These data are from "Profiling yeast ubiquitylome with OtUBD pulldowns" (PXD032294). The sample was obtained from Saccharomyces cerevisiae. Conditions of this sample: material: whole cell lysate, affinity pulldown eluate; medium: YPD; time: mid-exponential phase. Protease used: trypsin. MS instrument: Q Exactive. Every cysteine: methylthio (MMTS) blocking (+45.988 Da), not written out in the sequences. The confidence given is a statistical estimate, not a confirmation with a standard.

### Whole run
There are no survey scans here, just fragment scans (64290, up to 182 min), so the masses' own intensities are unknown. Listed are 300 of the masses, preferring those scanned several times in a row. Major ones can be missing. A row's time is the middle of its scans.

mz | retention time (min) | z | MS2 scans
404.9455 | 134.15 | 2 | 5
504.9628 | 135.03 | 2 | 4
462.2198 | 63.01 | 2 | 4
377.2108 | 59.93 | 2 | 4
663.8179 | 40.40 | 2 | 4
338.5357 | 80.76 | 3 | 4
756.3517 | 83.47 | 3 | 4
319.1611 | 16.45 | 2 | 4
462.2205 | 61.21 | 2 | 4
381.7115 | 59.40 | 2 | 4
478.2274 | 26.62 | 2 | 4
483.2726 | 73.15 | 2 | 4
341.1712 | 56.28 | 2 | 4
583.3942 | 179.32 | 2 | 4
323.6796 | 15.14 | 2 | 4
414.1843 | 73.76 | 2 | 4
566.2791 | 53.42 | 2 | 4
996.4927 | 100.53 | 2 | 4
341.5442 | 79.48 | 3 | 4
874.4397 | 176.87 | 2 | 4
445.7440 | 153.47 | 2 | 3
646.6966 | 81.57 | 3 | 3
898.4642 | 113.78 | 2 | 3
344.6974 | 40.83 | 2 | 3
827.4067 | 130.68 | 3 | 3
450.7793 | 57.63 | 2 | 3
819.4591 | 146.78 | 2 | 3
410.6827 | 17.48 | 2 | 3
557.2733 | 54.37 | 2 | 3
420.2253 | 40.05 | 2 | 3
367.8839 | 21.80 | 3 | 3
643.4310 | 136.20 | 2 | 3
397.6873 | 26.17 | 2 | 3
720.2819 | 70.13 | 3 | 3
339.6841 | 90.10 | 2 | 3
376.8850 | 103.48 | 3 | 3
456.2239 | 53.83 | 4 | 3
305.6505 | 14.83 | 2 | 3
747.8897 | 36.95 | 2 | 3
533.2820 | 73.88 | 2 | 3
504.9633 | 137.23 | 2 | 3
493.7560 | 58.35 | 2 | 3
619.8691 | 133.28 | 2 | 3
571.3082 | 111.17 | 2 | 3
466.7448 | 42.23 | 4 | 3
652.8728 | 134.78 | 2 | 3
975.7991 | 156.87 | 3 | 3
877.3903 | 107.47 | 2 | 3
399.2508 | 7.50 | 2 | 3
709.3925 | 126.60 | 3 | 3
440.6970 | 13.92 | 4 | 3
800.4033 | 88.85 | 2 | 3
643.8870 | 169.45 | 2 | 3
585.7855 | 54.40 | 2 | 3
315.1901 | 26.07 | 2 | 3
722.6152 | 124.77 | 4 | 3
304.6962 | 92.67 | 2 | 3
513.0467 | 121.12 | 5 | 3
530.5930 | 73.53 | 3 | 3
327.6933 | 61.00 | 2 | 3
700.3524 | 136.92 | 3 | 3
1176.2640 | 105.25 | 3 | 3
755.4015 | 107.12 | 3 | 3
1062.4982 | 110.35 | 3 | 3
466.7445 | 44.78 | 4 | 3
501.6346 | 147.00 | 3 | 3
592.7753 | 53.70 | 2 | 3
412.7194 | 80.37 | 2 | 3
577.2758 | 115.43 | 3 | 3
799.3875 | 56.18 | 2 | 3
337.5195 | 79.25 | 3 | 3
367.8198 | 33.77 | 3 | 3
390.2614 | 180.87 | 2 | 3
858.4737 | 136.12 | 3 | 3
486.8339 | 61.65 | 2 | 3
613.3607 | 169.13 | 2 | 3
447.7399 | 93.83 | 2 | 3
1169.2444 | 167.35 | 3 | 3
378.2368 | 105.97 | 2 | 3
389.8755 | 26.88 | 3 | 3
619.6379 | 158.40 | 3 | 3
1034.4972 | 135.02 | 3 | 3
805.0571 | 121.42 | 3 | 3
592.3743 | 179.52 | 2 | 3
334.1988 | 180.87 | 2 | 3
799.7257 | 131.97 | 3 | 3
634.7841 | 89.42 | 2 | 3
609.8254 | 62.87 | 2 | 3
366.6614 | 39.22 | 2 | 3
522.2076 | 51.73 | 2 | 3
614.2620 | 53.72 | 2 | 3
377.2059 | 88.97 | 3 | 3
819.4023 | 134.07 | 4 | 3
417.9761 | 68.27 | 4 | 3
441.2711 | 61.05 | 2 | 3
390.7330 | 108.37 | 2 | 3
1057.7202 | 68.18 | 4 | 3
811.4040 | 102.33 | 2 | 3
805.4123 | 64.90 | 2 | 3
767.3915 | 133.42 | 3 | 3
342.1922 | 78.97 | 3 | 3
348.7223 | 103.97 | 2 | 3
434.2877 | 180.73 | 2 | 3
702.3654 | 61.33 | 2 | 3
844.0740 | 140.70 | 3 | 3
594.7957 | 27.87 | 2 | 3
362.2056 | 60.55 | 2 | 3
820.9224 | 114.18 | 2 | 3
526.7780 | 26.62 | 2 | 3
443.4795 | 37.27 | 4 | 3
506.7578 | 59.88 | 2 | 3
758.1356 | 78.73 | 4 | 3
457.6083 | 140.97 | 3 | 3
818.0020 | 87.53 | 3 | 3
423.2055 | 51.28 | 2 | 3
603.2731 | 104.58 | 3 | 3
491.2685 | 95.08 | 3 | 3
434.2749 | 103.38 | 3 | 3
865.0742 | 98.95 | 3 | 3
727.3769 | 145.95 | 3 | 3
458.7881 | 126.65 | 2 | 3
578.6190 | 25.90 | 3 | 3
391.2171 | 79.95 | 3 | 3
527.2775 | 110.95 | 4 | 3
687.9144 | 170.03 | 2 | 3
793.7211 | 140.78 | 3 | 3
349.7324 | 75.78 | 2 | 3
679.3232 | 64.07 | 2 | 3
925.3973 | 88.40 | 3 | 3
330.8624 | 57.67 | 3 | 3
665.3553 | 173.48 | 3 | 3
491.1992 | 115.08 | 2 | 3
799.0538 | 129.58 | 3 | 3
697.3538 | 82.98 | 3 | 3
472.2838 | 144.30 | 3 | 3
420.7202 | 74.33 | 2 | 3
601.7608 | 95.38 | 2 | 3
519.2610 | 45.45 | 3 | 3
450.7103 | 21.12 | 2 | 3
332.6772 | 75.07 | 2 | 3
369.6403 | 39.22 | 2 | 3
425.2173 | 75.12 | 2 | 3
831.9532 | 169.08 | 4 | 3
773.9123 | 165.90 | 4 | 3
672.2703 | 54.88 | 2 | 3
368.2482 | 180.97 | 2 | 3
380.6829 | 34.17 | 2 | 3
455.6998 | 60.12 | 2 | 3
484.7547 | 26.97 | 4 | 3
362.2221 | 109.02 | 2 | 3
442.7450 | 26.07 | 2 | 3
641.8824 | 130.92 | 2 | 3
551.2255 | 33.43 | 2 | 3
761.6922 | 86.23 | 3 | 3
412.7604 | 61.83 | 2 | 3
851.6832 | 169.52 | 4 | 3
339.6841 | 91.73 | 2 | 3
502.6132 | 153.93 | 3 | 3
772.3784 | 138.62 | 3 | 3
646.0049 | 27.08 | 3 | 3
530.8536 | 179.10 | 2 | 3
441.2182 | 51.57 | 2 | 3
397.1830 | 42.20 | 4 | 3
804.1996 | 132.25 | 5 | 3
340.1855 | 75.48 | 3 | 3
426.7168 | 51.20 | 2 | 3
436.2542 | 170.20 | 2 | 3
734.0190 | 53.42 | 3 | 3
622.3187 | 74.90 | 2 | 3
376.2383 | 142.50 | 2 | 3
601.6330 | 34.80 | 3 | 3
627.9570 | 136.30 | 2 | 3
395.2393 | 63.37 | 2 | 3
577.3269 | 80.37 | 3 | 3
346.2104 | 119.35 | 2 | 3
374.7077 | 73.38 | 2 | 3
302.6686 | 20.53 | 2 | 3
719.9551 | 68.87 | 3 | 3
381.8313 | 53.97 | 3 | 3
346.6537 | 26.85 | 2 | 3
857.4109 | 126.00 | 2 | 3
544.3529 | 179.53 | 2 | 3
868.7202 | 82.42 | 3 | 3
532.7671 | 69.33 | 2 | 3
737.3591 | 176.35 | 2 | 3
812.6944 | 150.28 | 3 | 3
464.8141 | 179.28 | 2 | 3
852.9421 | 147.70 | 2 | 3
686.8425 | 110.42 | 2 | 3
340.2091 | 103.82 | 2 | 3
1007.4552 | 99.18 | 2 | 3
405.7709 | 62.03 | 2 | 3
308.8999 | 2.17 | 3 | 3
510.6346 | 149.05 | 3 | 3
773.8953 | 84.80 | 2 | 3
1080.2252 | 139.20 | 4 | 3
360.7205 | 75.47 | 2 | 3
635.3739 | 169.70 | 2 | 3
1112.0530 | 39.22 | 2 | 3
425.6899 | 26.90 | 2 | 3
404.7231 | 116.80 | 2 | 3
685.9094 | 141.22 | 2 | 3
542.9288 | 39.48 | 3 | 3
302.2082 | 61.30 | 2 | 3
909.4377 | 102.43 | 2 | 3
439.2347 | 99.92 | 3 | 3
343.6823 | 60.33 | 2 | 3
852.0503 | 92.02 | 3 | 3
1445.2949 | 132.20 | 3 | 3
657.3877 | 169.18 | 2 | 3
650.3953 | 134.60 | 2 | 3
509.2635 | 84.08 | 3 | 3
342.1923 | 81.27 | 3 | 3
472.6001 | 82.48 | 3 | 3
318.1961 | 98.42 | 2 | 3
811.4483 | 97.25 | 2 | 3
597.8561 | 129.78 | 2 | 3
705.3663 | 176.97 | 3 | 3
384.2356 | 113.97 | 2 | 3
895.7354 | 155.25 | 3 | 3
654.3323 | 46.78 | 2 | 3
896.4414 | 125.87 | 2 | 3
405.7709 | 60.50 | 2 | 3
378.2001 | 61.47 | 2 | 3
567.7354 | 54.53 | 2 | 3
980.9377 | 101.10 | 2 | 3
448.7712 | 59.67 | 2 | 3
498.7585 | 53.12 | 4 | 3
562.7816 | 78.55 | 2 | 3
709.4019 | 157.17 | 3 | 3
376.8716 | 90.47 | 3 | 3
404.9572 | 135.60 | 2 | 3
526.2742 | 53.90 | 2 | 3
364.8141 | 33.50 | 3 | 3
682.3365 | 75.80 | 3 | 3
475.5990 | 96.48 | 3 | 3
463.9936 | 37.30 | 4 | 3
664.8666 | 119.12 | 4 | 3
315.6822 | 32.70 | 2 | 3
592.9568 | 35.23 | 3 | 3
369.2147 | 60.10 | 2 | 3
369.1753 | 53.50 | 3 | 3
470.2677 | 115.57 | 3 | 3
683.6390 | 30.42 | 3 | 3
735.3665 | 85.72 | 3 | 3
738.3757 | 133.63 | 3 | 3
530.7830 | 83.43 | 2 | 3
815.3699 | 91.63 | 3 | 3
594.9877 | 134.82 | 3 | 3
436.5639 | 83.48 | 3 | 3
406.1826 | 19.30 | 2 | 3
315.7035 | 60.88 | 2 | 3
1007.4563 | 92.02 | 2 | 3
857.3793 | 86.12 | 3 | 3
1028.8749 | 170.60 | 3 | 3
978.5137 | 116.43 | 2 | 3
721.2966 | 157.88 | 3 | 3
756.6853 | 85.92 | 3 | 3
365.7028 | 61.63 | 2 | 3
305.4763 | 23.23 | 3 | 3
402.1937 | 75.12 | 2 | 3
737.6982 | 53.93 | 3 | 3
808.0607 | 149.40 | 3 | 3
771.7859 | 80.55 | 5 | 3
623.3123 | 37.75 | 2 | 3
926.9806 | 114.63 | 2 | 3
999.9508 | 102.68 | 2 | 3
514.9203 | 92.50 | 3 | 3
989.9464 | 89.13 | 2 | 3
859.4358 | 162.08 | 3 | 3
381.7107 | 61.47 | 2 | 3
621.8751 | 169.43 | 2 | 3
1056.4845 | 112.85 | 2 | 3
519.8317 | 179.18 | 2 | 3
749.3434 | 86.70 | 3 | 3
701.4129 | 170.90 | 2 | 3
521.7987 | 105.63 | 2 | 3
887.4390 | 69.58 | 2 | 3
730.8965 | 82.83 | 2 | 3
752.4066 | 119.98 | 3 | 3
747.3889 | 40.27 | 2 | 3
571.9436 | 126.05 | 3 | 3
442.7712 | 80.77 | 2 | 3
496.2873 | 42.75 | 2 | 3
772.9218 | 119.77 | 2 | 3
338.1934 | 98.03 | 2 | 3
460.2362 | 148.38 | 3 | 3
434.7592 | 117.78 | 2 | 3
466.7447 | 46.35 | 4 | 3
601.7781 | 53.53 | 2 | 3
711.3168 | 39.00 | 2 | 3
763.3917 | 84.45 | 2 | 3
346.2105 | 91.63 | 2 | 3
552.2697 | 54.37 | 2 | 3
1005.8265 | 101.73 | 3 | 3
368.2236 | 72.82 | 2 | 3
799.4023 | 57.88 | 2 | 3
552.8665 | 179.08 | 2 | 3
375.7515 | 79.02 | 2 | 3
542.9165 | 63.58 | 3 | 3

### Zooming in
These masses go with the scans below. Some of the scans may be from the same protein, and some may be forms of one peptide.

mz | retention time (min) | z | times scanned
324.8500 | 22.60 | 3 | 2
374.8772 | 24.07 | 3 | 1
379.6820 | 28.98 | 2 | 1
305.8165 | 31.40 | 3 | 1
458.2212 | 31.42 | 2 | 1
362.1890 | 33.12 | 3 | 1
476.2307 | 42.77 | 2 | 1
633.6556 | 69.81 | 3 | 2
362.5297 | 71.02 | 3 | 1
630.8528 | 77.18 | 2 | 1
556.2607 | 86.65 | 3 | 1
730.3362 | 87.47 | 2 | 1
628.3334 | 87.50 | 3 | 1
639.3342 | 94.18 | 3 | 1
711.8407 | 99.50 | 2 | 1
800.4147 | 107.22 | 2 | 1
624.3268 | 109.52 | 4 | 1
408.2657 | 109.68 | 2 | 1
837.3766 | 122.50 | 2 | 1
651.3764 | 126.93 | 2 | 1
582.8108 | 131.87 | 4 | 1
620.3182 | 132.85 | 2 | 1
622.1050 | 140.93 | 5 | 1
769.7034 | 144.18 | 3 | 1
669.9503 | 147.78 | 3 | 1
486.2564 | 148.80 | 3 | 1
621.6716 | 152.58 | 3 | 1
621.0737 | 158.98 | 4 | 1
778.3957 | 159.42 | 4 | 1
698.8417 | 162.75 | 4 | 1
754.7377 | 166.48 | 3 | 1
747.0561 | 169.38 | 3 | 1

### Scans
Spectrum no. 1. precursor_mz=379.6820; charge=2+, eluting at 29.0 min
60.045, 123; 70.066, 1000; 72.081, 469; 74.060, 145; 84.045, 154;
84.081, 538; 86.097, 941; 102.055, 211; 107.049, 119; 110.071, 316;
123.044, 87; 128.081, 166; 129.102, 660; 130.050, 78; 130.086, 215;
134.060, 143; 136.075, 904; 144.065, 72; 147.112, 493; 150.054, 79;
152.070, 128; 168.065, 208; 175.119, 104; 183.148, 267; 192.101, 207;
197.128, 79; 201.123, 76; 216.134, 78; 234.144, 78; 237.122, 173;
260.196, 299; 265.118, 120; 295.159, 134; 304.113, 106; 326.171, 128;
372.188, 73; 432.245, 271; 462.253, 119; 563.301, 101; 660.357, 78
Ions assigned: no assignments
Candidate sequences: no confident match

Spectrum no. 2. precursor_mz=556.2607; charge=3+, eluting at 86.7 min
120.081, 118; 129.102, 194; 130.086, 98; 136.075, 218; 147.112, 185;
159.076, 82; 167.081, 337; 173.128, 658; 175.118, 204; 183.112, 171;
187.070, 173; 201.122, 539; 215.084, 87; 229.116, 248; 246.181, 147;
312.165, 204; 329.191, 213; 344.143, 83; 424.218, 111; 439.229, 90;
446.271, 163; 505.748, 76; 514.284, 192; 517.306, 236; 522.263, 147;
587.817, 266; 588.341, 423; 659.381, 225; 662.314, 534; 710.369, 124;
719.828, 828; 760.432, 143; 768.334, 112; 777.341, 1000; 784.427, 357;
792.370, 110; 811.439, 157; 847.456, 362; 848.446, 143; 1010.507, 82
Ions assigned:
y1: 175.118
y3: 329.191
y8: 784.427
y10^2: 514.284
y11^2: 587.817
y12^2: 662.314
y13^2: 719.828
y14^2: 777.341
b2: 229.116
b3: 344.143
y3-17: 312.165
y14-18^2: 768.334
a2: 201.122
internal TG: 159.076
F immonium: 120.081
Candidate sequences:
1) IDDCFSRPTTGVPGR (99%)
Protein: Serine palmitoyltransferase 2 (LCB2, P40970)

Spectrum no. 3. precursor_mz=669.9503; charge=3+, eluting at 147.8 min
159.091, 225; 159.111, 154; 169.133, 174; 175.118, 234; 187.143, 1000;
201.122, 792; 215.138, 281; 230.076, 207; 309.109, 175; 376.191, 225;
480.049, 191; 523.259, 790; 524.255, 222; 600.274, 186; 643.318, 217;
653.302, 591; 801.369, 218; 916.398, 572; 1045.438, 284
Ions assigned:
y1: 175.118
y3: 376.191
y4: 523.259
y6: 801.369
y7: 916.398
y8: 1045.438
y5-17: 653.302
Candidate sequences:
1) GSAGGSPMGGGFEDMFFNSR (90%)
Protein: Protein HLJ1 (HLJ1, P48353)

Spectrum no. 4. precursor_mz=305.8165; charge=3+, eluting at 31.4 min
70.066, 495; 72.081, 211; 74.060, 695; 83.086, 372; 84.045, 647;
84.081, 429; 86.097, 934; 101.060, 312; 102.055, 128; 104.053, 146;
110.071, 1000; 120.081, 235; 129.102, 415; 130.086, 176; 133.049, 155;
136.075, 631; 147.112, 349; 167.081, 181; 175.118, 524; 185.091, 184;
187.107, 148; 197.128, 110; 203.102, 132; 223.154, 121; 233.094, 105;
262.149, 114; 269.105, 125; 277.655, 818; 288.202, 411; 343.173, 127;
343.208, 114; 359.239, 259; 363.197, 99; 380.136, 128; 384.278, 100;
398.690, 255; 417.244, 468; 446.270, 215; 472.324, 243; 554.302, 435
Ions assigned:
y1: 175.118
y2: 288.202
y3: 417.244
y4: 554.302
y4^2: 277.655
y5^2: 343.173
y6-18^2: 398.690
a1: 74.060
a2: 203.102
internal MH: 269.105
E-18 immonium: 84.045
L/I immonium: 86.097
E immonium: 102.055
M immonium: 104.053
H immonium: 110.071
Candidate sequences:
1) TEMHELR (99%)
Protein: UBX domain-containing protein 2 (UBX2, Q04228)

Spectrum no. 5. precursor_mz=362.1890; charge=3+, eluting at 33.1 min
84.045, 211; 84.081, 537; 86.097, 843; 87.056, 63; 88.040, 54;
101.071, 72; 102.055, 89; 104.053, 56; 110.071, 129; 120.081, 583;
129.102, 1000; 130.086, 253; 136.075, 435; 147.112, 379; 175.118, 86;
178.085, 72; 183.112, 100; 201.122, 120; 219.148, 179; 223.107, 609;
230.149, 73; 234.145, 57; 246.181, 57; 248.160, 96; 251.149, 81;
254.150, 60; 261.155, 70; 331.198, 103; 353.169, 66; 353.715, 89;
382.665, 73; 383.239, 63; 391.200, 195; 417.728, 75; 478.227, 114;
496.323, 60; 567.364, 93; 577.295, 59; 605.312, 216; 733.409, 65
Ions assigned:
y1: 147.112
y2: 248.160
y5: 605.312
y6: 733.409
y7^2: 417.728
y1-18: 129.102
y1-17: 130.086
y2-18: 230.149
a2: 223.107
E-18 immonium: 84.045
K-17 immonium: 84.081
L/I immonium: 86.097
D immonium: 88.040
E immonium: 102.055
Y immonium: 136.075
Candidate sequences:
1) SYTKDELTK (99%)
Protein: Vacuolar protein sorting-associated protein VTA1 (VTA1, Q06263)

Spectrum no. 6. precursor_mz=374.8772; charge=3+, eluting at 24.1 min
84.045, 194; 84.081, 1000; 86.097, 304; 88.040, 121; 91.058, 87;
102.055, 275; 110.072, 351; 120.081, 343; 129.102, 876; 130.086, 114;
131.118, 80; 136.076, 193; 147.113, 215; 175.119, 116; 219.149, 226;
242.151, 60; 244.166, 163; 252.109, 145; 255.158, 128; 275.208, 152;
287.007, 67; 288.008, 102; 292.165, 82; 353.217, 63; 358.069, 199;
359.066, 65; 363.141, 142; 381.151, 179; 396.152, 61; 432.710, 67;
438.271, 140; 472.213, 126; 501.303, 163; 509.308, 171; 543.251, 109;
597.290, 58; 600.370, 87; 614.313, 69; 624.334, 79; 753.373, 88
Ions assigned:
y1: 147.113
y2: 275.208
y3: 438.271
y4: 509.308
y4^2: 255.158
y5: 624.334
y6: 753.373
b5: 614.313
y1-18: 129.102
y1-17: 130.086
y7-17^2: 432.710
b3-17: 353.217
b5-17: 597.290
E-18 immonium: 84.045
K-17 immonium: 84.081
L/I immonium: 86.097
D immonium: 88.040
E immonium: 102.055
Y immonium: 136.076
Candidate sequences:
1) KLQEDAYKK (99%)
Protein: UBX domain-containing protein 2 (UBX2, Q04228)

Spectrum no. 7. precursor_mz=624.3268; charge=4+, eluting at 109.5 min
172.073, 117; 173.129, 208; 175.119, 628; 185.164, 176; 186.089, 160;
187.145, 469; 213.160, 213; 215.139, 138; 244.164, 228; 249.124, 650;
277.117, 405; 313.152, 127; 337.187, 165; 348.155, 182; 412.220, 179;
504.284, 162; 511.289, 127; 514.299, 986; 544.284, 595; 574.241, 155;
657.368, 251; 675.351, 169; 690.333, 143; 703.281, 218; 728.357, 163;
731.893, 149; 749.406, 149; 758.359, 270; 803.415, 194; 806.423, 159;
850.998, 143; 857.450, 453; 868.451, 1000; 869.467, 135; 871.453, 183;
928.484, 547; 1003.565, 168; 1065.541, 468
Ions assigned:
y1: 175.119
y5: 544.284
y6: 657.368
y8: 857.450
y9: 928.484
y10: 1065.541
y13^2: 675.351
y14^2: 731.893
b4: 504.284
b7: 803.415
Candidate sequences:
1) FDKIPMAAASIGQVHAAELPSGQR (90%)
Protein: Atypical kinase COQ8, mitochondrial (COQ8, P27697)

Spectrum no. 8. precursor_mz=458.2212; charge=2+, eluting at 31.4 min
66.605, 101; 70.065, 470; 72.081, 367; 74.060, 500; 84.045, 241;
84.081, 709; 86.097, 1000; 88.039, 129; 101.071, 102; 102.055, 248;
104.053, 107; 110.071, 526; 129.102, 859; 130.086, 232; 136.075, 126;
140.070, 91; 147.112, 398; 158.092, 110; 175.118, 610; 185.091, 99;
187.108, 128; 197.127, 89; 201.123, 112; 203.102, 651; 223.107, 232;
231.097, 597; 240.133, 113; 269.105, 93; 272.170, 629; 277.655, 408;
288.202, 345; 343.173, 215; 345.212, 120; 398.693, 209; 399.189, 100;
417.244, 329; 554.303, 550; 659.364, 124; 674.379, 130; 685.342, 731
The same neutral mass as scan 4, in a different charge state and at about the same time. Shared peaks include scan 4's y1, y2, y3, y4, y4^2 and y5^2.
Ions assigned:
y1: 175.118
y2: 288.202
y3: 417.244
y4: 554.303
y4^2: 277.655
y5: 685.342
y5^2: 343.173
b2: 231.097
y1-17: 158.092
y6-18^2: 398.693
a1: 74.060
a2: 203.102
internal MH: 269.105
E-18 immonium: 84.045
L/I immonium: 86.097
E immonium: 102.055
M immonium: 104.053
H immonium: 110.071
Candidate sequences:
1) TEMHELR (99%)
Protein: UBX domain-containing protein 2 (UBX2, Q04228)

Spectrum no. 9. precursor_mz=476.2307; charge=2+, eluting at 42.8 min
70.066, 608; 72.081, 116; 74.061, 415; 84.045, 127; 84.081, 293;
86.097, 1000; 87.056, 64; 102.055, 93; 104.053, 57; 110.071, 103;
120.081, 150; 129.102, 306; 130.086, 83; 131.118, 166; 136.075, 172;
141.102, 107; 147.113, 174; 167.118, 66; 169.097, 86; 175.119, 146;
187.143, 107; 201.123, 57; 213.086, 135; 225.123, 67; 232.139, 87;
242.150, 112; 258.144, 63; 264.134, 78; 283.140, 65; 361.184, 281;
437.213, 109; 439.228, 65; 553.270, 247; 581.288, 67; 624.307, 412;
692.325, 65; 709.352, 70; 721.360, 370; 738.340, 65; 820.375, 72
Ions assigned:
y1: 175.119
y3: 439.228
y4: 553.270
y5: 624.307
y6: 721.360
y6^2: 361.184
b2-18: 213.086
a1: 102.055
internal PAN: 283.140
P immonium: 70.066
T immonium: 74.061
N immonium: 87.056
Y immonium: 136.075
Candidate sequences:
1) [+42.0106]-STPANYTR (99%)
Protein: Serine palmitoyltransferase 2 (LCB2, P40970)

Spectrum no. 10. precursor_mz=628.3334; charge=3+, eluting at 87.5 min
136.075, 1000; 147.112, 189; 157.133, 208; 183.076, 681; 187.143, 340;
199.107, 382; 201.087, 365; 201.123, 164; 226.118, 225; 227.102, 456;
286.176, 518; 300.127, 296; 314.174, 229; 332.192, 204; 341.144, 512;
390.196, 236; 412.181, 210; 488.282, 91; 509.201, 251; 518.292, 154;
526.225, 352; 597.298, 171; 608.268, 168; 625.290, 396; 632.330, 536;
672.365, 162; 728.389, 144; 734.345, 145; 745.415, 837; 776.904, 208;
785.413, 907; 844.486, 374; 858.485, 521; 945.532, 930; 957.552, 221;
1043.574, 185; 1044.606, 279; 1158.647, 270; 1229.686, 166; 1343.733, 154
Ions assigned:
y1: 147.112
y3: 390.196
y4: 518.292
y5: 632.330
y6: 745.415
y7: 844.486
y8: 945.532
y9: 1044.606
y10: 1158.647
y11: 1229.686
y12: 1343.733
y12^2: 672.365
y14^2: 785.413
b2: 201.087
b3: 314.174
y6-17: 728.389
y14-17^2: 776.904
b2-18: 183.076
a3: 286.176
internal PE-28: 199.107
internal VT: 201.123
internal PE: 227.102
internal NAN: 300.127
internal PEN: 341.144
internal PENA: 412.181
internal PENAN: 526.225
internal PENANV: 625.290
Candidate sequences:
1) [+42.0106]-SAIPENANVTVLNKNEK (99%)
Protein: Nascent polypeptide-associated complex subunit alpha (EGD2, P38879)

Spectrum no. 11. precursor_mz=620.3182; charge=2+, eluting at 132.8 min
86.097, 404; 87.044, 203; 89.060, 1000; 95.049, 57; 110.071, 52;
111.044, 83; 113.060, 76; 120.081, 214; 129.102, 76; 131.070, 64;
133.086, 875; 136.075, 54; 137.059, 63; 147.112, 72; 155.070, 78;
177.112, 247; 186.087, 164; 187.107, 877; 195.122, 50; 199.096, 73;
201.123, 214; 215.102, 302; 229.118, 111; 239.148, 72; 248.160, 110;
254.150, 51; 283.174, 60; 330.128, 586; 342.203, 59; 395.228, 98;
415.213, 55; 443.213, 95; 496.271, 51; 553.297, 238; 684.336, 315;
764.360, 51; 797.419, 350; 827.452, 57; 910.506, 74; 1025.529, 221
Ions assigned:
y1: 147.112
y2: 248.160
y3: 395.228
y4: 496.271
y5: 553.297
y6: 684.336
y7: 797.419
y8: 910.506
y9: 1025.529
b2: 215.102
b3: 330.128
b4: 443.213
y1-18: 129.102
a2: 187.107
internal DI-28: 201.123
internal DI: 229.118
internal DIL: 342.203
L/I immonium: 86.097
F immonium: 120.081
Candidate sequences:
1) DVDILMGTFTK (99%)
Protein: Serine palmitoyltransferase 2 (LCB2, P40970)

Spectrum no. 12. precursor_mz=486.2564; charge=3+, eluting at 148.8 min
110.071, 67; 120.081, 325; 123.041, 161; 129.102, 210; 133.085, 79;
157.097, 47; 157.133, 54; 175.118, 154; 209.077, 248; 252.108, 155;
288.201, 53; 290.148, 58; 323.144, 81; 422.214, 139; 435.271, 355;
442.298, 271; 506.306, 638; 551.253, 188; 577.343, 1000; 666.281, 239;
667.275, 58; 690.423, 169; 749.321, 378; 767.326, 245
Ions assigned:
y1: 175.118
y2: 288.201
y3: 435.271
y4: 506.306
y5: 577.343
y6: 690.423
b2: 252.108
b4: 422.214
b5: 551.253
b6: 666.281
b7: 767.326
b7-18: 749.321
internal AAF: 290.148
H immonium: 110.071
F immonium: 120.081
Candidate sequences:
1) HNGLEDTLAAFIR (99%)
Protein: Uncharacterized protein YGR117C (YGR117C, P53270)

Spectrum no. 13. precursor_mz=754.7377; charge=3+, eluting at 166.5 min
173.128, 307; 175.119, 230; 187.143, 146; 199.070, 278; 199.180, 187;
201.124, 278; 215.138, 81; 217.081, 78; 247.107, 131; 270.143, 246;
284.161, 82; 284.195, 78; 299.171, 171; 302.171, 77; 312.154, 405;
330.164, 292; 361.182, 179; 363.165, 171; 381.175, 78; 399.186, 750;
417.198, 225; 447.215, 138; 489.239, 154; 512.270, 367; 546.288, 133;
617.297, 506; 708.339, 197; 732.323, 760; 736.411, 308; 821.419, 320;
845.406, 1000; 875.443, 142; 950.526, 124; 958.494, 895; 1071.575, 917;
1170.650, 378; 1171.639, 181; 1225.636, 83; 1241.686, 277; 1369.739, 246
Ions assigned:
y1: 175.119
y3: 361.182
y4: 489.239
y5: 617.297
y6: 732.323
y7: 845.406
y8: 958.494
y9: 1071.575
y10: 1170.650
y11: 1241.686
y12: 1369.739
b2: 217.081
b3: 330.164
b4: 417.198
b2-18: 199.070
b3-18: 312.154
b4-18: 399.186
b5-18: 512.270
b8-18: 875.443
a3: 302.171
internal SL-28: 173.128
internal SL: 201.124
internal AVL: 284.195
internal VQA: 299.171
Candidate sequences:
1) [+42.0106]-SSLSLYTVQAVLILDQQGER (99%)
Protein: Coatomer subunit zeta (RET3, P53600)

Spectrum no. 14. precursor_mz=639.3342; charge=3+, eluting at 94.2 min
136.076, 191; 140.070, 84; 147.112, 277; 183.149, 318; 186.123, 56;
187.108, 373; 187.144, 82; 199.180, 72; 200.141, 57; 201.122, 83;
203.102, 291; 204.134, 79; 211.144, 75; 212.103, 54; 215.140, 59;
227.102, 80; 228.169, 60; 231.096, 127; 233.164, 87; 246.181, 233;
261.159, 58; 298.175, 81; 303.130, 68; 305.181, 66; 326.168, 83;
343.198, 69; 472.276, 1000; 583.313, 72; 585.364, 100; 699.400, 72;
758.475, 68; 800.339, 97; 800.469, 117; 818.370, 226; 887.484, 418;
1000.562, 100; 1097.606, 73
Ions assigned:
y1: 147.112
y2: 246.181
y4: 472.276
y5: 585.364
y6: 699.400
y8: 887.484
y9: 1000.562
y10: 1097.606
b2: 228.169
b3: 343.198
b8: 818.370
b2-17: 211.144
b3-17: 326.168
internal LS: 201.122
internal PE: 227.102
internal PLS: 298.175
internal STN: 303.130
Candidate sequences:
1) VKDAMN[+0.9840]GTPLSTNIPEVK isolated at M+1 (90%)
Protein: Mitochondrial inner membrane i-AAA protease supercomplex subunit MGR1 (MGR1, P25573)

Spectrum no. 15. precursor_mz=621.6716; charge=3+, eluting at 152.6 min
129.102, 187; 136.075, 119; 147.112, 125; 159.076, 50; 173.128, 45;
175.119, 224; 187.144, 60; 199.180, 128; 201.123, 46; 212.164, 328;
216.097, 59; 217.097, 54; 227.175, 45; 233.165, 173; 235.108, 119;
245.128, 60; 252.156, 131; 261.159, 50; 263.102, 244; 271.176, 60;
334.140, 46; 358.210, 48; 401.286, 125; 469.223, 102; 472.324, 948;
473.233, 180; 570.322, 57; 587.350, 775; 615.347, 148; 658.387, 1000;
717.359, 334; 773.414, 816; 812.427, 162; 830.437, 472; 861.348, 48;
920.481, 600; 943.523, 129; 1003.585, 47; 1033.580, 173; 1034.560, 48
Ions assigned: no assignments
Candidate sequences: not identified

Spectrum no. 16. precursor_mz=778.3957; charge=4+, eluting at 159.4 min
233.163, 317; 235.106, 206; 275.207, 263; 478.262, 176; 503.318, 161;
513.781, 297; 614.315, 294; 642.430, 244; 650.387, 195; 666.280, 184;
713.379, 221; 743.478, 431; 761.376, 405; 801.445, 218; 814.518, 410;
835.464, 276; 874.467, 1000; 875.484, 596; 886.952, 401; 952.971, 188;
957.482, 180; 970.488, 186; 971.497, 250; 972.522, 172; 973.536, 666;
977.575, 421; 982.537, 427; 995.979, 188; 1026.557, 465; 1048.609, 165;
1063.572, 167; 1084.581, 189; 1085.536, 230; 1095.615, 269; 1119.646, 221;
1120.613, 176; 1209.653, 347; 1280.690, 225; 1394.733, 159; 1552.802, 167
Ions assigned:
y2: 275.207
y4: 503.318
y5: 650.387
y7: 835.464
y8: 982.537
y9: 1095.615
y10: 1209.653
y11: 1280.690
y12: 1394.733
y14: 1552.802
y16^2: 886.952
y18^2: 995.979
b7: 761.376
b8: 874.467
b9: 973.536
b10: 1120.613
b9-18^2: 478.262
a2: 233.163
internal FS: 235.106
Candidate sequences:
1) FIGKEDALVFSMGYGTNANLFNAFLDKK (99%)
Protein: Serine palmitoyltransferase 2 (LCB2, P40970)

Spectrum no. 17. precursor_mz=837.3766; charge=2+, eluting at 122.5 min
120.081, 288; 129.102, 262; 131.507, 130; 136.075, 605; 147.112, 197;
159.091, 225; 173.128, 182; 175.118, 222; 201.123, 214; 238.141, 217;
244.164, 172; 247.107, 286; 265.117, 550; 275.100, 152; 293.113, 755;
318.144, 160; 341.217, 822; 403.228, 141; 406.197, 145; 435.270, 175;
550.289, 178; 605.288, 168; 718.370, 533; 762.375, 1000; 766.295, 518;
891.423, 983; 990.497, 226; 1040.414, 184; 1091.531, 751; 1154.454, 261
Ions assigned:
y1: 147.112
y8: 891.423
y9: 1040.414
y10: 1154.454
b2: 293.113
b3: 406.197
y1-18: 129.102
b2-18: 275.100
a2: 265.117
internal IIN: 341.217
Y immonium: 136.075
Candidate sequences:
1) EYIINCPMTSAQEK isolated at M+1 (90%)
Protein: Uncharacterized ATP-dependent helicase IRC5 (IRC5, P43610)

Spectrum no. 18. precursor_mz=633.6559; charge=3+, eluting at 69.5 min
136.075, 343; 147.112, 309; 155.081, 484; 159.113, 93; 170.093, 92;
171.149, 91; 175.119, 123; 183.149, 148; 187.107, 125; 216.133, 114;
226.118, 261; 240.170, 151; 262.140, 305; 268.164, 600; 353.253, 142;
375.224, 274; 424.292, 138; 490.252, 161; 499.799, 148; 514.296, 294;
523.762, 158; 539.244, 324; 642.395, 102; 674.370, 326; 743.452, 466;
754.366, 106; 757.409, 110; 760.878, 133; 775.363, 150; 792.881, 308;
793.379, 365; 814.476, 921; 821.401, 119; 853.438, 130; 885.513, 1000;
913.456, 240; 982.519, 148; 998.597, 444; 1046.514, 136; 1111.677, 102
Ions assigned:
y1: 147.112
y2: 262.140
y3: 375.224
y4: 490.252
y6: 674.370
y7: 821.401
y9: 1046.514
y9^2: 523.762
y14^2: 792.881
b2: 187.107
b8: 853.438
y7-64: 757.409
y9-64: 982.519
y14-64^2: 760.878
a2: 159.113
internal PPTNE: 539.244
y14^2 isotope: 793.379
Candidate sequences:
1) VSKPPTNEPQM[+15.9949]ALDLDK (99%)
Protein: Coatomer subunit zeta (RET3, P53600)

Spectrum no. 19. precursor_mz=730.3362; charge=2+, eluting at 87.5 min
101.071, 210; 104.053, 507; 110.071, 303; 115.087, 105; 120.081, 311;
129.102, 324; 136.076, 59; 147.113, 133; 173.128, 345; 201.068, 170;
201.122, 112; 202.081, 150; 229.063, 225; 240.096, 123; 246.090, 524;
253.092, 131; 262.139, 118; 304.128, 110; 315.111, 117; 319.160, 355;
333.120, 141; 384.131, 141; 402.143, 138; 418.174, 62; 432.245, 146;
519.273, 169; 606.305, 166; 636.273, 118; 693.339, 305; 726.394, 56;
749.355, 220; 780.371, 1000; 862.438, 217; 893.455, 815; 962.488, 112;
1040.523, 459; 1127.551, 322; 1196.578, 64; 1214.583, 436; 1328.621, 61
Ions assigned:
y1: 147.113
y2: 262.139
y3: 319.160
y4: 432.245
y5: 519.273
y6: 606.305
y7: 693.339
y8: 780.371
y9: 893.455
y10: 1040.523
y11: 1127.551
y12: 1214.583
y13: 1328.621
b2: 246.090
b3: 333.120
y1-18: 129.102
y12-18: 1196.578
b2-17: 229.063
b3-18: 315.111
b4-18: 402.143
internal LS-28: 173.128
internal LS: 201.122
internal NS: 202.081
M immonium: 104.053
F immonium: 120.081
Candidate sequences:
1) MNSSFLSSSSIGDK (90%)
Protein: Uncharacterized transporter YBR287W (YBR287W, P38355)

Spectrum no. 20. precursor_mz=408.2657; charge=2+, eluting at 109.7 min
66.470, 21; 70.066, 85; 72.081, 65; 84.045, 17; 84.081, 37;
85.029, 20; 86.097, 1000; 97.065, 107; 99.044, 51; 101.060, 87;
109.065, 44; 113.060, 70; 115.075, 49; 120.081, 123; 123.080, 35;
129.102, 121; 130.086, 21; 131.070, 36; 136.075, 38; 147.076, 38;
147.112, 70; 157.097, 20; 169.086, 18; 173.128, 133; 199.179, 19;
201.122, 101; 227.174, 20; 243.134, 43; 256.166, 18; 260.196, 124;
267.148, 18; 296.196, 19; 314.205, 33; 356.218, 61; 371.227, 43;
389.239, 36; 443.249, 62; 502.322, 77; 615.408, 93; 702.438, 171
Ions assigned:
y1: 147.112
y2: 260.196
y3: 389.239
y4: 502.322
y5: 615.408
y6: 702.438
b2: 201.122
b3: 314.205
y1-18: 129.102
y1-17: 130.086
y3-18: 371.227
b3-18: 296.196
a2: 173.128
internal LL-28: 199.179
internal LL: 227.174
internal LE: 243.134
internal LLE: 356.218
internal SLLE: 443.249
E-18 immonium: 84.045
K-17 immonium: 84.081
L/I immonium: 86.097
Candidate sequences:
1) LSLLEIK (99%)
Protein: Uncharacterized protein YGR117C (YGR117C, P53270)

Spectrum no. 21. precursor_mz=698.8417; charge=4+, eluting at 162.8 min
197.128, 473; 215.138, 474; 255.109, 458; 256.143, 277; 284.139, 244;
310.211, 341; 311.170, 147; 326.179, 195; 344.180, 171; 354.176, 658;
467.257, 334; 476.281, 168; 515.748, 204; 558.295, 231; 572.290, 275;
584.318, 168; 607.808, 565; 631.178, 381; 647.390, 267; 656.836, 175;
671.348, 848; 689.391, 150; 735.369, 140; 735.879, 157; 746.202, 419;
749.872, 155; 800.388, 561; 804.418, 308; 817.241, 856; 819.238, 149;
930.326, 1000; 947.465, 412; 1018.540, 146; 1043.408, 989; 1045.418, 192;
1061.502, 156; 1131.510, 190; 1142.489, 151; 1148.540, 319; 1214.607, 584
Ions assigned:
y4: 584.318
y5: 671.348
y6: 800.388
y7: 947.465
y8: 1061.502
y9: 1148.540
b9^2: 515.748
b10^2: 572.290
b11: 1214.607
b11^2: 607.808
y9-17: 1131.510
Candidate sequences:
1) HLDLLEHDGLAPWFSNFESFYVR (90%)
Protein: Serine palmitoyltransferase 2 (LCB2, P40970)

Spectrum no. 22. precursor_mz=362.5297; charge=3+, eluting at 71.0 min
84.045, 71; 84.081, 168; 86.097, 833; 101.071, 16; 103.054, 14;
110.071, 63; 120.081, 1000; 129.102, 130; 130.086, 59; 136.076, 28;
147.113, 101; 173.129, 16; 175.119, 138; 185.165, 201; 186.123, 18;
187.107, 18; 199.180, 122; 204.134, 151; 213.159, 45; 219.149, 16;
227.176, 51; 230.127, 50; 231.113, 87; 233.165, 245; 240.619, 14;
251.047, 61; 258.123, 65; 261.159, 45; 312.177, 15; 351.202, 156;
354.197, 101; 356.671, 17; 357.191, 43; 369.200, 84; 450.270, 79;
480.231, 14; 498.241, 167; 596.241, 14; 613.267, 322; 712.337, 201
Ions assigned:
y1: 175.119
y2: 312.177
y3: 369.200
y4: 498.241
y5: 613.267
y6: 712.337
y6^2: 356.671
b2: 261.159
y4-18: 480.231
y4-18^2: 240.619
y5-17: 596.241
a2: 233.165
internal IV-28: 185.165
internal LI-28: 199.180
internal IV: 213.159
internal LI: 227.176
E-18 immonium: 84.045
L/I immonium: 86.097
H immonium: 110.071
F immonium: 120.081
Candidate sequences:
1) FLIVDEGHR (99%)
Protein: Uncharacterized ATP-dependent helicase IRC5 (IRC5, P43610)

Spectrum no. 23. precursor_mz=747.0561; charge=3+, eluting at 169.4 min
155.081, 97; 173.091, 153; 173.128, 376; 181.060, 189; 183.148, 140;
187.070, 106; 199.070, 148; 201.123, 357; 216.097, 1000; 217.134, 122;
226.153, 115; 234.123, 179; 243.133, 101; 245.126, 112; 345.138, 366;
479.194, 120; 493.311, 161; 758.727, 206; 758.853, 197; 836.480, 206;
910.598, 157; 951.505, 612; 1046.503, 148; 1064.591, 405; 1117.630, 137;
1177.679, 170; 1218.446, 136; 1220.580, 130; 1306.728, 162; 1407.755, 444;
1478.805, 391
Ions assigned:
y4: 493.311
y7: 836.480
y8: 951.505
y9: 1064.591
y10: 1177.679
y11: 1306.728
y12: 1407.755
y13: 1478.805
b2: 216.097
b3: 345.138
b2-17: 199.070
internal TA-18: 155.081
internal TA: 173.091
internal EL: 243.133
Candidate sequences:
1) SQEMTALATELLDTIEAFKK (99%)
Protein: Vacuolar protein sorting-associated protein VTA1 (VTA1, Q06263)

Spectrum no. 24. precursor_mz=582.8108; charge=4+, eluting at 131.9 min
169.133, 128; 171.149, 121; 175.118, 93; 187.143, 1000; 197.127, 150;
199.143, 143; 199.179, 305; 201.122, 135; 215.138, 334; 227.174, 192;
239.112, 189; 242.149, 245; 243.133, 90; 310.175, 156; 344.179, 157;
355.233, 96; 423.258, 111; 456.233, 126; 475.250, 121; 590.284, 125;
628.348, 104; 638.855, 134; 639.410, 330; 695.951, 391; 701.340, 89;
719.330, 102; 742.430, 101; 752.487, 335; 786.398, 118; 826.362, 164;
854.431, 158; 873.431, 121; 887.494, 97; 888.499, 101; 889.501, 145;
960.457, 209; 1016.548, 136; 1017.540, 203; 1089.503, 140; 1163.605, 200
Ions assigned:
y2: 310.175
y3: 423.258
y7: 887.494
y9: 1163.605
b2: 239.112
b7: 826.362
y7 isotope: 888.499
Candidate sequences:
1) THKQDSEILIFEDHLVLYK (90%)
Protein: Coatomer subunit zeta (RET3, P53600)

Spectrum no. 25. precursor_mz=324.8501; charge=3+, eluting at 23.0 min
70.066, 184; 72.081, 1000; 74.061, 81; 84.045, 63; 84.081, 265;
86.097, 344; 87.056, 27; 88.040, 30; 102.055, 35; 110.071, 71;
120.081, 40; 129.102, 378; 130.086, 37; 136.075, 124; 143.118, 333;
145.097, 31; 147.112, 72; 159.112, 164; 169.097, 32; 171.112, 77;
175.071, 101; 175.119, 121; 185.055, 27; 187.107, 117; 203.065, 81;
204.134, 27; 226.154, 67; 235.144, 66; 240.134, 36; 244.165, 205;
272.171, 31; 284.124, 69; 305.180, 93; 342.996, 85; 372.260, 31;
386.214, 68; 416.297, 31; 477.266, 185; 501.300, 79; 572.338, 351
Ions assigned:
y1: 147.112
y1^2: 74.061
y2: 244.165
y3: 372.260
y4: 501.300
y5: 572.338
y1-18: 129.102
y1-17: 130.086
y2-18: 226.154
b3-18: 284.124
a2: 187.107
internal VA-28: 143.118
internal VA: 171.112
internal DS-28: 175.071
internal DS-18: 185.055
internal DS: 203.065
P immonium: 70.066
V immonium: 72.081
E-18 immonium: 84.045
K-17 immonium: 84.081
D immonium: 88.040
E immonium: 102.055
Candidate sequences:
1) VDSVAEKPK (98%)
Protein: GID complex substrate-recognition subunit 4 (VID24, P38263)

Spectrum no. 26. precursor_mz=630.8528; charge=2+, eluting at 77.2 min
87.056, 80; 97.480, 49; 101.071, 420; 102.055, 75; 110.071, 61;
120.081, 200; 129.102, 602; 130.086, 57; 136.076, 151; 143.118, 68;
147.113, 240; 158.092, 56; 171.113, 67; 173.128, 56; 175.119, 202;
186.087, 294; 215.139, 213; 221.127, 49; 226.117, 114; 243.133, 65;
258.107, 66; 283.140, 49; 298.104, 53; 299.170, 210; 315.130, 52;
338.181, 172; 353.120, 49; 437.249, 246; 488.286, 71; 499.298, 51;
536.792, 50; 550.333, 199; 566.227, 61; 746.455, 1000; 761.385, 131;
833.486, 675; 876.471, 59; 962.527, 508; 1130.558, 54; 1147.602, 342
Ions assigned:
y1: 175.119
y2: 338.181
y3: 437.249
y4: 550.333
y6: 746.455
y7: 833.486
y8: 962.527
y10: 1147.602
b2: 171.113
b3: 299.170
y1-17: 158.092
y9-18^2: 536.792
a2: 143.118
internal GQ: 186.087
internal QE: 258.107
internal GQE: 315.130
Q immonium: 101.071
E immonium: 102.055
Y immonium: 136.076
Candidate sequences:
1) IGQESPVIVYR (99%)
Protein: Uncharacterized ATP-dependent helicase IRC5 (IRC5, P43610)

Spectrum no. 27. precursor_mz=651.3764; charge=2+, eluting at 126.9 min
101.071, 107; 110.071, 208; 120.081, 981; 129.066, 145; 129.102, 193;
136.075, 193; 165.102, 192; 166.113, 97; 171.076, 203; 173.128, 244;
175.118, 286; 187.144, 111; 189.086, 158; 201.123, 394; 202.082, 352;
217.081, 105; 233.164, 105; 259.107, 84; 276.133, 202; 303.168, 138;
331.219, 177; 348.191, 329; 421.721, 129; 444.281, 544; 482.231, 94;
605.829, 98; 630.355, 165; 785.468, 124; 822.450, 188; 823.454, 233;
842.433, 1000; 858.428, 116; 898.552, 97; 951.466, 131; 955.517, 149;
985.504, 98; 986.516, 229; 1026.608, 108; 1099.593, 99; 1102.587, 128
Ions assigned:
y4: 444.281
y7: 785.468
y8: 898.552
y9: 1026.608
b2: 276.133
b8: 955.517
y1-18: 129.102
b2-17: 259.107
Q immonium: 101.071
F immonium: 120.081
Candidate sequences:
1) FQQLELVPSLK (99%)
Protein: GID complex substrate-recognition subunit 4 (VID24, P38263)

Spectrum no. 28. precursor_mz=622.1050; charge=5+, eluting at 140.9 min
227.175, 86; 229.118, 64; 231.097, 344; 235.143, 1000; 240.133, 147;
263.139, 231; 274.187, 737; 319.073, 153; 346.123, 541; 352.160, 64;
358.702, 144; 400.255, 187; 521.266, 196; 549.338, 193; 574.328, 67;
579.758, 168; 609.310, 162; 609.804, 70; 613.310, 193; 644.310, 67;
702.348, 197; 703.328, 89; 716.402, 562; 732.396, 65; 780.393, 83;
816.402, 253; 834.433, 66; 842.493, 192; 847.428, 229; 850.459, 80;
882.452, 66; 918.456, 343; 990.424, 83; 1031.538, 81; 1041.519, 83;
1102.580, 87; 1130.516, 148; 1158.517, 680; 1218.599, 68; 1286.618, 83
Ions assigned: no assignments
Candidate sequences: unassigned

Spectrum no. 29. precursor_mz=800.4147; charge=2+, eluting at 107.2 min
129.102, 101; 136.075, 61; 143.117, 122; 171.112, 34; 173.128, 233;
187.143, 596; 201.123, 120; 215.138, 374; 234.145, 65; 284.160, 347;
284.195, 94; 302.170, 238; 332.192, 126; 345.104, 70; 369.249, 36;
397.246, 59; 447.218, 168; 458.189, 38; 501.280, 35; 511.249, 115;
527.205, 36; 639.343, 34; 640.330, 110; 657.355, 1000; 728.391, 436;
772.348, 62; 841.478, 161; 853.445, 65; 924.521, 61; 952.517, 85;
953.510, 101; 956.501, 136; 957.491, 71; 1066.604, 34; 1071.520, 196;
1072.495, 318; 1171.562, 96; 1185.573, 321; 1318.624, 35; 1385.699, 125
Ions assigned:
y3: 332.192
y4: 447.218
y6: 657.355
y7: 728.391
y8: 841.478
y9: 956.501
y10: 1071.520
y11: 1185.573
y13: 1385.699
b2: 215.138
b3: 302.170
y1-18: 129.102
y2-17: 201.123
y6-18: 639.343
y6-17: 640.330
b3-18: 284.160
b4-18: 397.246
a2: 187.143
internal NDD: 345.104
internal INDD: 458.189
internal PIDNA: 511.249
Candidate sequences:
1) TLSINDDLAPIDNAK (99%)
Protein: Uncharacterized protein YGR117C (YGR117C, P53270)

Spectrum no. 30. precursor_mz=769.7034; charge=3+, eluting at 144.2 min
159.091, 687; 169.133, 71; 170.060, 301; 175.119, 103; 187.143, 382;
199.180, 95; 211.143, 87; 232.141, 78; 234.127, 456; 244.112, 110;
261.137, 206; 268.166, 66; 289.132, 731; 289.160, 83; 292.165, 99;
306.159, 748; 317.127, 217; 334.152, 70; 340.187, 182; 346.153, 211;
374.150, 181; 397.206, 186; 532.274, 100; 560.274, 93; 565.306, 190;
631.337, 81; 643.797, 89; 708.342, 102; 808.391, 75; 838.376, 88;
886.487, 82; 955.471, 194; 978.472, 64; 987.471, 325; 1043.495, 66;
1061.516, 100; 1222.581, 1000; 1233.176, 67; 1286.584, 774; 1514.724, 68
Ions assigned:
y1: 175.119
y2: 289.160
y4: 565.306
y6: 808.391
y7: 955.471
y10: 1286.584
y10^2: 643.797
y16^2: 987.471
b2: 334.152
y10-64: 1222.581
y16-18^2: 978.472
a2: 306.159
internal GPL: 268.166
internal PLE: 340.187
internal GPLE: 397.206
W immonium: 159.091
Candidate sequences:
1) WFGPLEYKPM[+15.9949]SFNEYLNR (90%)
Protein: Mitochondrial inner membrane i-AAA protease supercomplex subunit MGR1 (MGR1, P25573)

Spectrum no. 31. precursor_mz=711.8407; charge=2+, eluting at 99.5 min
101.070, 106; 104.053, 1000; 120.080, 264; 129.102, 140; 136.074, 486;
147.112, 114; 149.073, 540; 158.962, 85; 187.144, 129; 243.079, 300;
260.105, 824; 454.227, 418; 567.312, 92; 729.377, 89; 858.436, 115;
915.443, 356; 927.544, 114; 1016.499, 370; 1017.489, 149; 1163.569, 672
Ions assigned:
y1: 147.112
y4: 454.227
y5: 567.312
y7: 858.436
y9: 1016.499
y10: 1163.569
b2: 260.105
y1-18: 129.102
b2-17: 243.079
Q immonium: 101.070
M immonium: 104.053
F immonium: 120.080
Y immonium: 136.074
Candidate sequences:
1) MQFTGYQISGYK (99%)
Protein: GID complex substrate-recognition subunit 4 (VID24, P38263)

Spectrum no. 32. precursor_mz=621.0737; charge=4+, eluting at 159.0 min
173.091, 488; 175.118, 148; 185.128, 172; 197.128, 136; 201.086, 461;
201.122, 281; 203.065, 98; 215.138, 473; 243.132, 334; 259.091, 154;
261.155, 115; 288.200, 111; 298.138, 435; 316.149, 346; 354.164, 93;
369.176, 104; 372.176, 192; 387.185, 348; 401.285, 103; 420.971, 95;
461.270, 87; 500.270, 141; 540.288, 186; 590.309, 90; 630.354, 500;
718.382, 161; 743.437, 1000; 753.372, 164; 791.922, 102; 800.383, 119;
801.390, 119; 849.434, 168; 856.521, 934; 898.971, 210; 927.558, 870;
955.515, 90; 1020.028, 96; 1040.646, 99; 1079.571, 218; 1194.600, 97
Ions assigned:
y3: 261.155
y5: 461.270
y6: 590.309
y7: 753.372
y10: 1079.571
y10^2: 540.288
y11: 1194.600
y13^2: 718.382
y14^2: 791.922
y15^2: 849.434
y16^2: 898.971
y17^2: 955.515
y18^2: 1020.028
b2: 201.086
a2: 173.091
internal ELE-18: 354.164
internal ELE: 372.176
Candidate sequences:
1) AELEEIVDFLKDPTKYESLGGK (99%)
Protein: Mitochondrial inner membrane i-AAA protease supercomplex subunit YME1 (YME1, P32795)
Apparently also in the isolation window: DSLALINDLLR (2+, m/z 621.86): y1 175.118, b2 203.065, y2 288.200, b3 316.149, b4 387.185, y3 401.285, b5 500.270, y5 630.354, y6 743.437, y7 856.521, y8 927.558, y9 1040.646

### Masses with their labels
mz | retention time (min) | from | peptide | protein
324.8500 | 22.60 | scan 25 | VDSVAEKPK | VID24
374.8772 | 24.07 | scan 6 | KLQEDAYKK | UBX2
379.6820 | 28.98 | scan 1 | unlabelled | -
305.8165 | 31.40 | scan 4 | TEMHELR | UBX2
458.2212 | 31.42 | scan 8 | TEMHELR | UBX2
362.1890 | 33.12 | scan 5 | SYTKDELTK | VTA1
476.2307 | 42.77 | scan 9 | [+42.0106]-STPANYTR | LCB2
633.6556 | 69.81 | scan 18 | VSKPPTNEPQM[+15.9949]ALDLDK | RET3
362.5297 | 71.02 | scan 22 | FLIVDEGHR | IRC5
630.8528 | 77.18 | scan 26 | IGQESPVIVYR | IRC5
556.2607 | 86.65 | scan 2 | IDDCFSRPTTGVPGR | LCB2
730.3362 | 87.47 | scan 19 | MNSSFLSSSSIGDK | YBR287W
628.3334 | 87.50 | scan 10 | [+42.0106]-SAIPENANVTVLNKNEK | EGD2
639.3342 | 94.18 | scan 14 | VKDAMN[+0.9840]GTPLSTNIPEVK isolated at M+1 | MGR1
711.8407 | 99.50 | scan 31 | MQFTGYQISGYK | VID24
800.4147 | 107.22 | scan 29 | TLSINDDLAPIDNAK | YGR117C
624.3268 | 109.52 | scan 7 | FDKIPMAAASIGQVHAAELPSGQR | COQ8
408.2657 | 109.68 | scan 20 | LSLLEIK | YGR117C
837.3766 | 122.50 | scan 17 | EYIINCPMTSAQEK isolated at M+1 | IRC5
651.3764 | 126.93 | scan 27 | FQQLELVPSLK | VID24
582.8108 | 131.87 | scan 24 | THKQDSEILIFEDHLVLYK | RET3
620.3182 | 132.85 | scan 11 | DVDILMGTFTK | LCB2
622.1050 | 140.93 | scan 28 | unlabelled | -
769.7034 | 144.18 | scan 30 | WFGPLEYKPM[+15.9949]SFNEYLNR | MGR1
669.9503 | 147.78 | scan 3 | GSAGGSPMGGGFEDMFFNSR | HLJ1
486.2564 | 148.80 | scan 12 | HNGLEDTLAAFIR | YGR117C
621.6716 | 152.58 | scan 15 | unlabelled | -
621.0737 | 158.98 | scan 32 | AELEEIVDFLKDPTKYESLGGK | YME1
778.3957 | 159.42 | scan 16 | FIGKEDALVFSMGYGTNANLFNAFLDKK | LCB2
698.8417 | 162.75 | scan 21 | HLDLLEHDGLAPWFSNFESFYVR | LCB2
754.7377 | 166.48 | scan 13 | [+42.0106]-SSLSLYTVQAVLILDQQGER | RET3
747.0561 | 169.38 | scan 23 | SQEMTALATELLDTIEAFKK | VTA1

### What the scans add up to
- Scans 2, 9, 11, 16 and 21: 5 peptides of Serine palmitoyltransferase 2 (LCB2, P40970). These scans cover residues 2-9, 90-112, 118-132, 213-240 and 356-366 of its 561 residues.
- Scans 4, 6 and 8: 2 peptides of UBX domain-containing protein 2 (UBX2, Q04228). These scans cover residues 360-366 and 373-381 of its 584 residues.
- Scans 5 and 23: 2 peptides of Vacuolar protein sorting-associated protein VTA1 (VTA1, Q06263). These scans cover residues 42-61 and 278-286 of its 330 residues.
- Scans 12, 20 and 29: 3 peptides of Uncharacterized protein YGR117C (YGR117C, P53270). These scans cover residues 21-33, 81-95 and 236-242 of its 476 residues.
- Scans 13, 18 and 24: 3 peptides of Coatomer subunit zeta (RET3, P53600). These scans cover residues 2-21, 58-76 and 152-168 of its 189 residues.
- Scans 14 and 30: 2 peptides of Mitochondrial inner membrane i-AAA protease supercomplex subunit MGR1 (MGR1, P25573). These scans cover residues 211-228 and 247-264 of its 417 residues.
- Scans 17, 22 and 26: 3 peptides of Uncharacterized ATP-dependent helicase IRC5 (IRC5, P43610). These scans cover residues 348-356, 471-484 and 716-726 of its 853 residues.
- Scans 25, 27 and 31: 3 peptides of GID complex substrate-recognition subunit 4 (VID24, P38263). These scans cover residues 7-15, 127-138 and 339-349 of its 362 residues.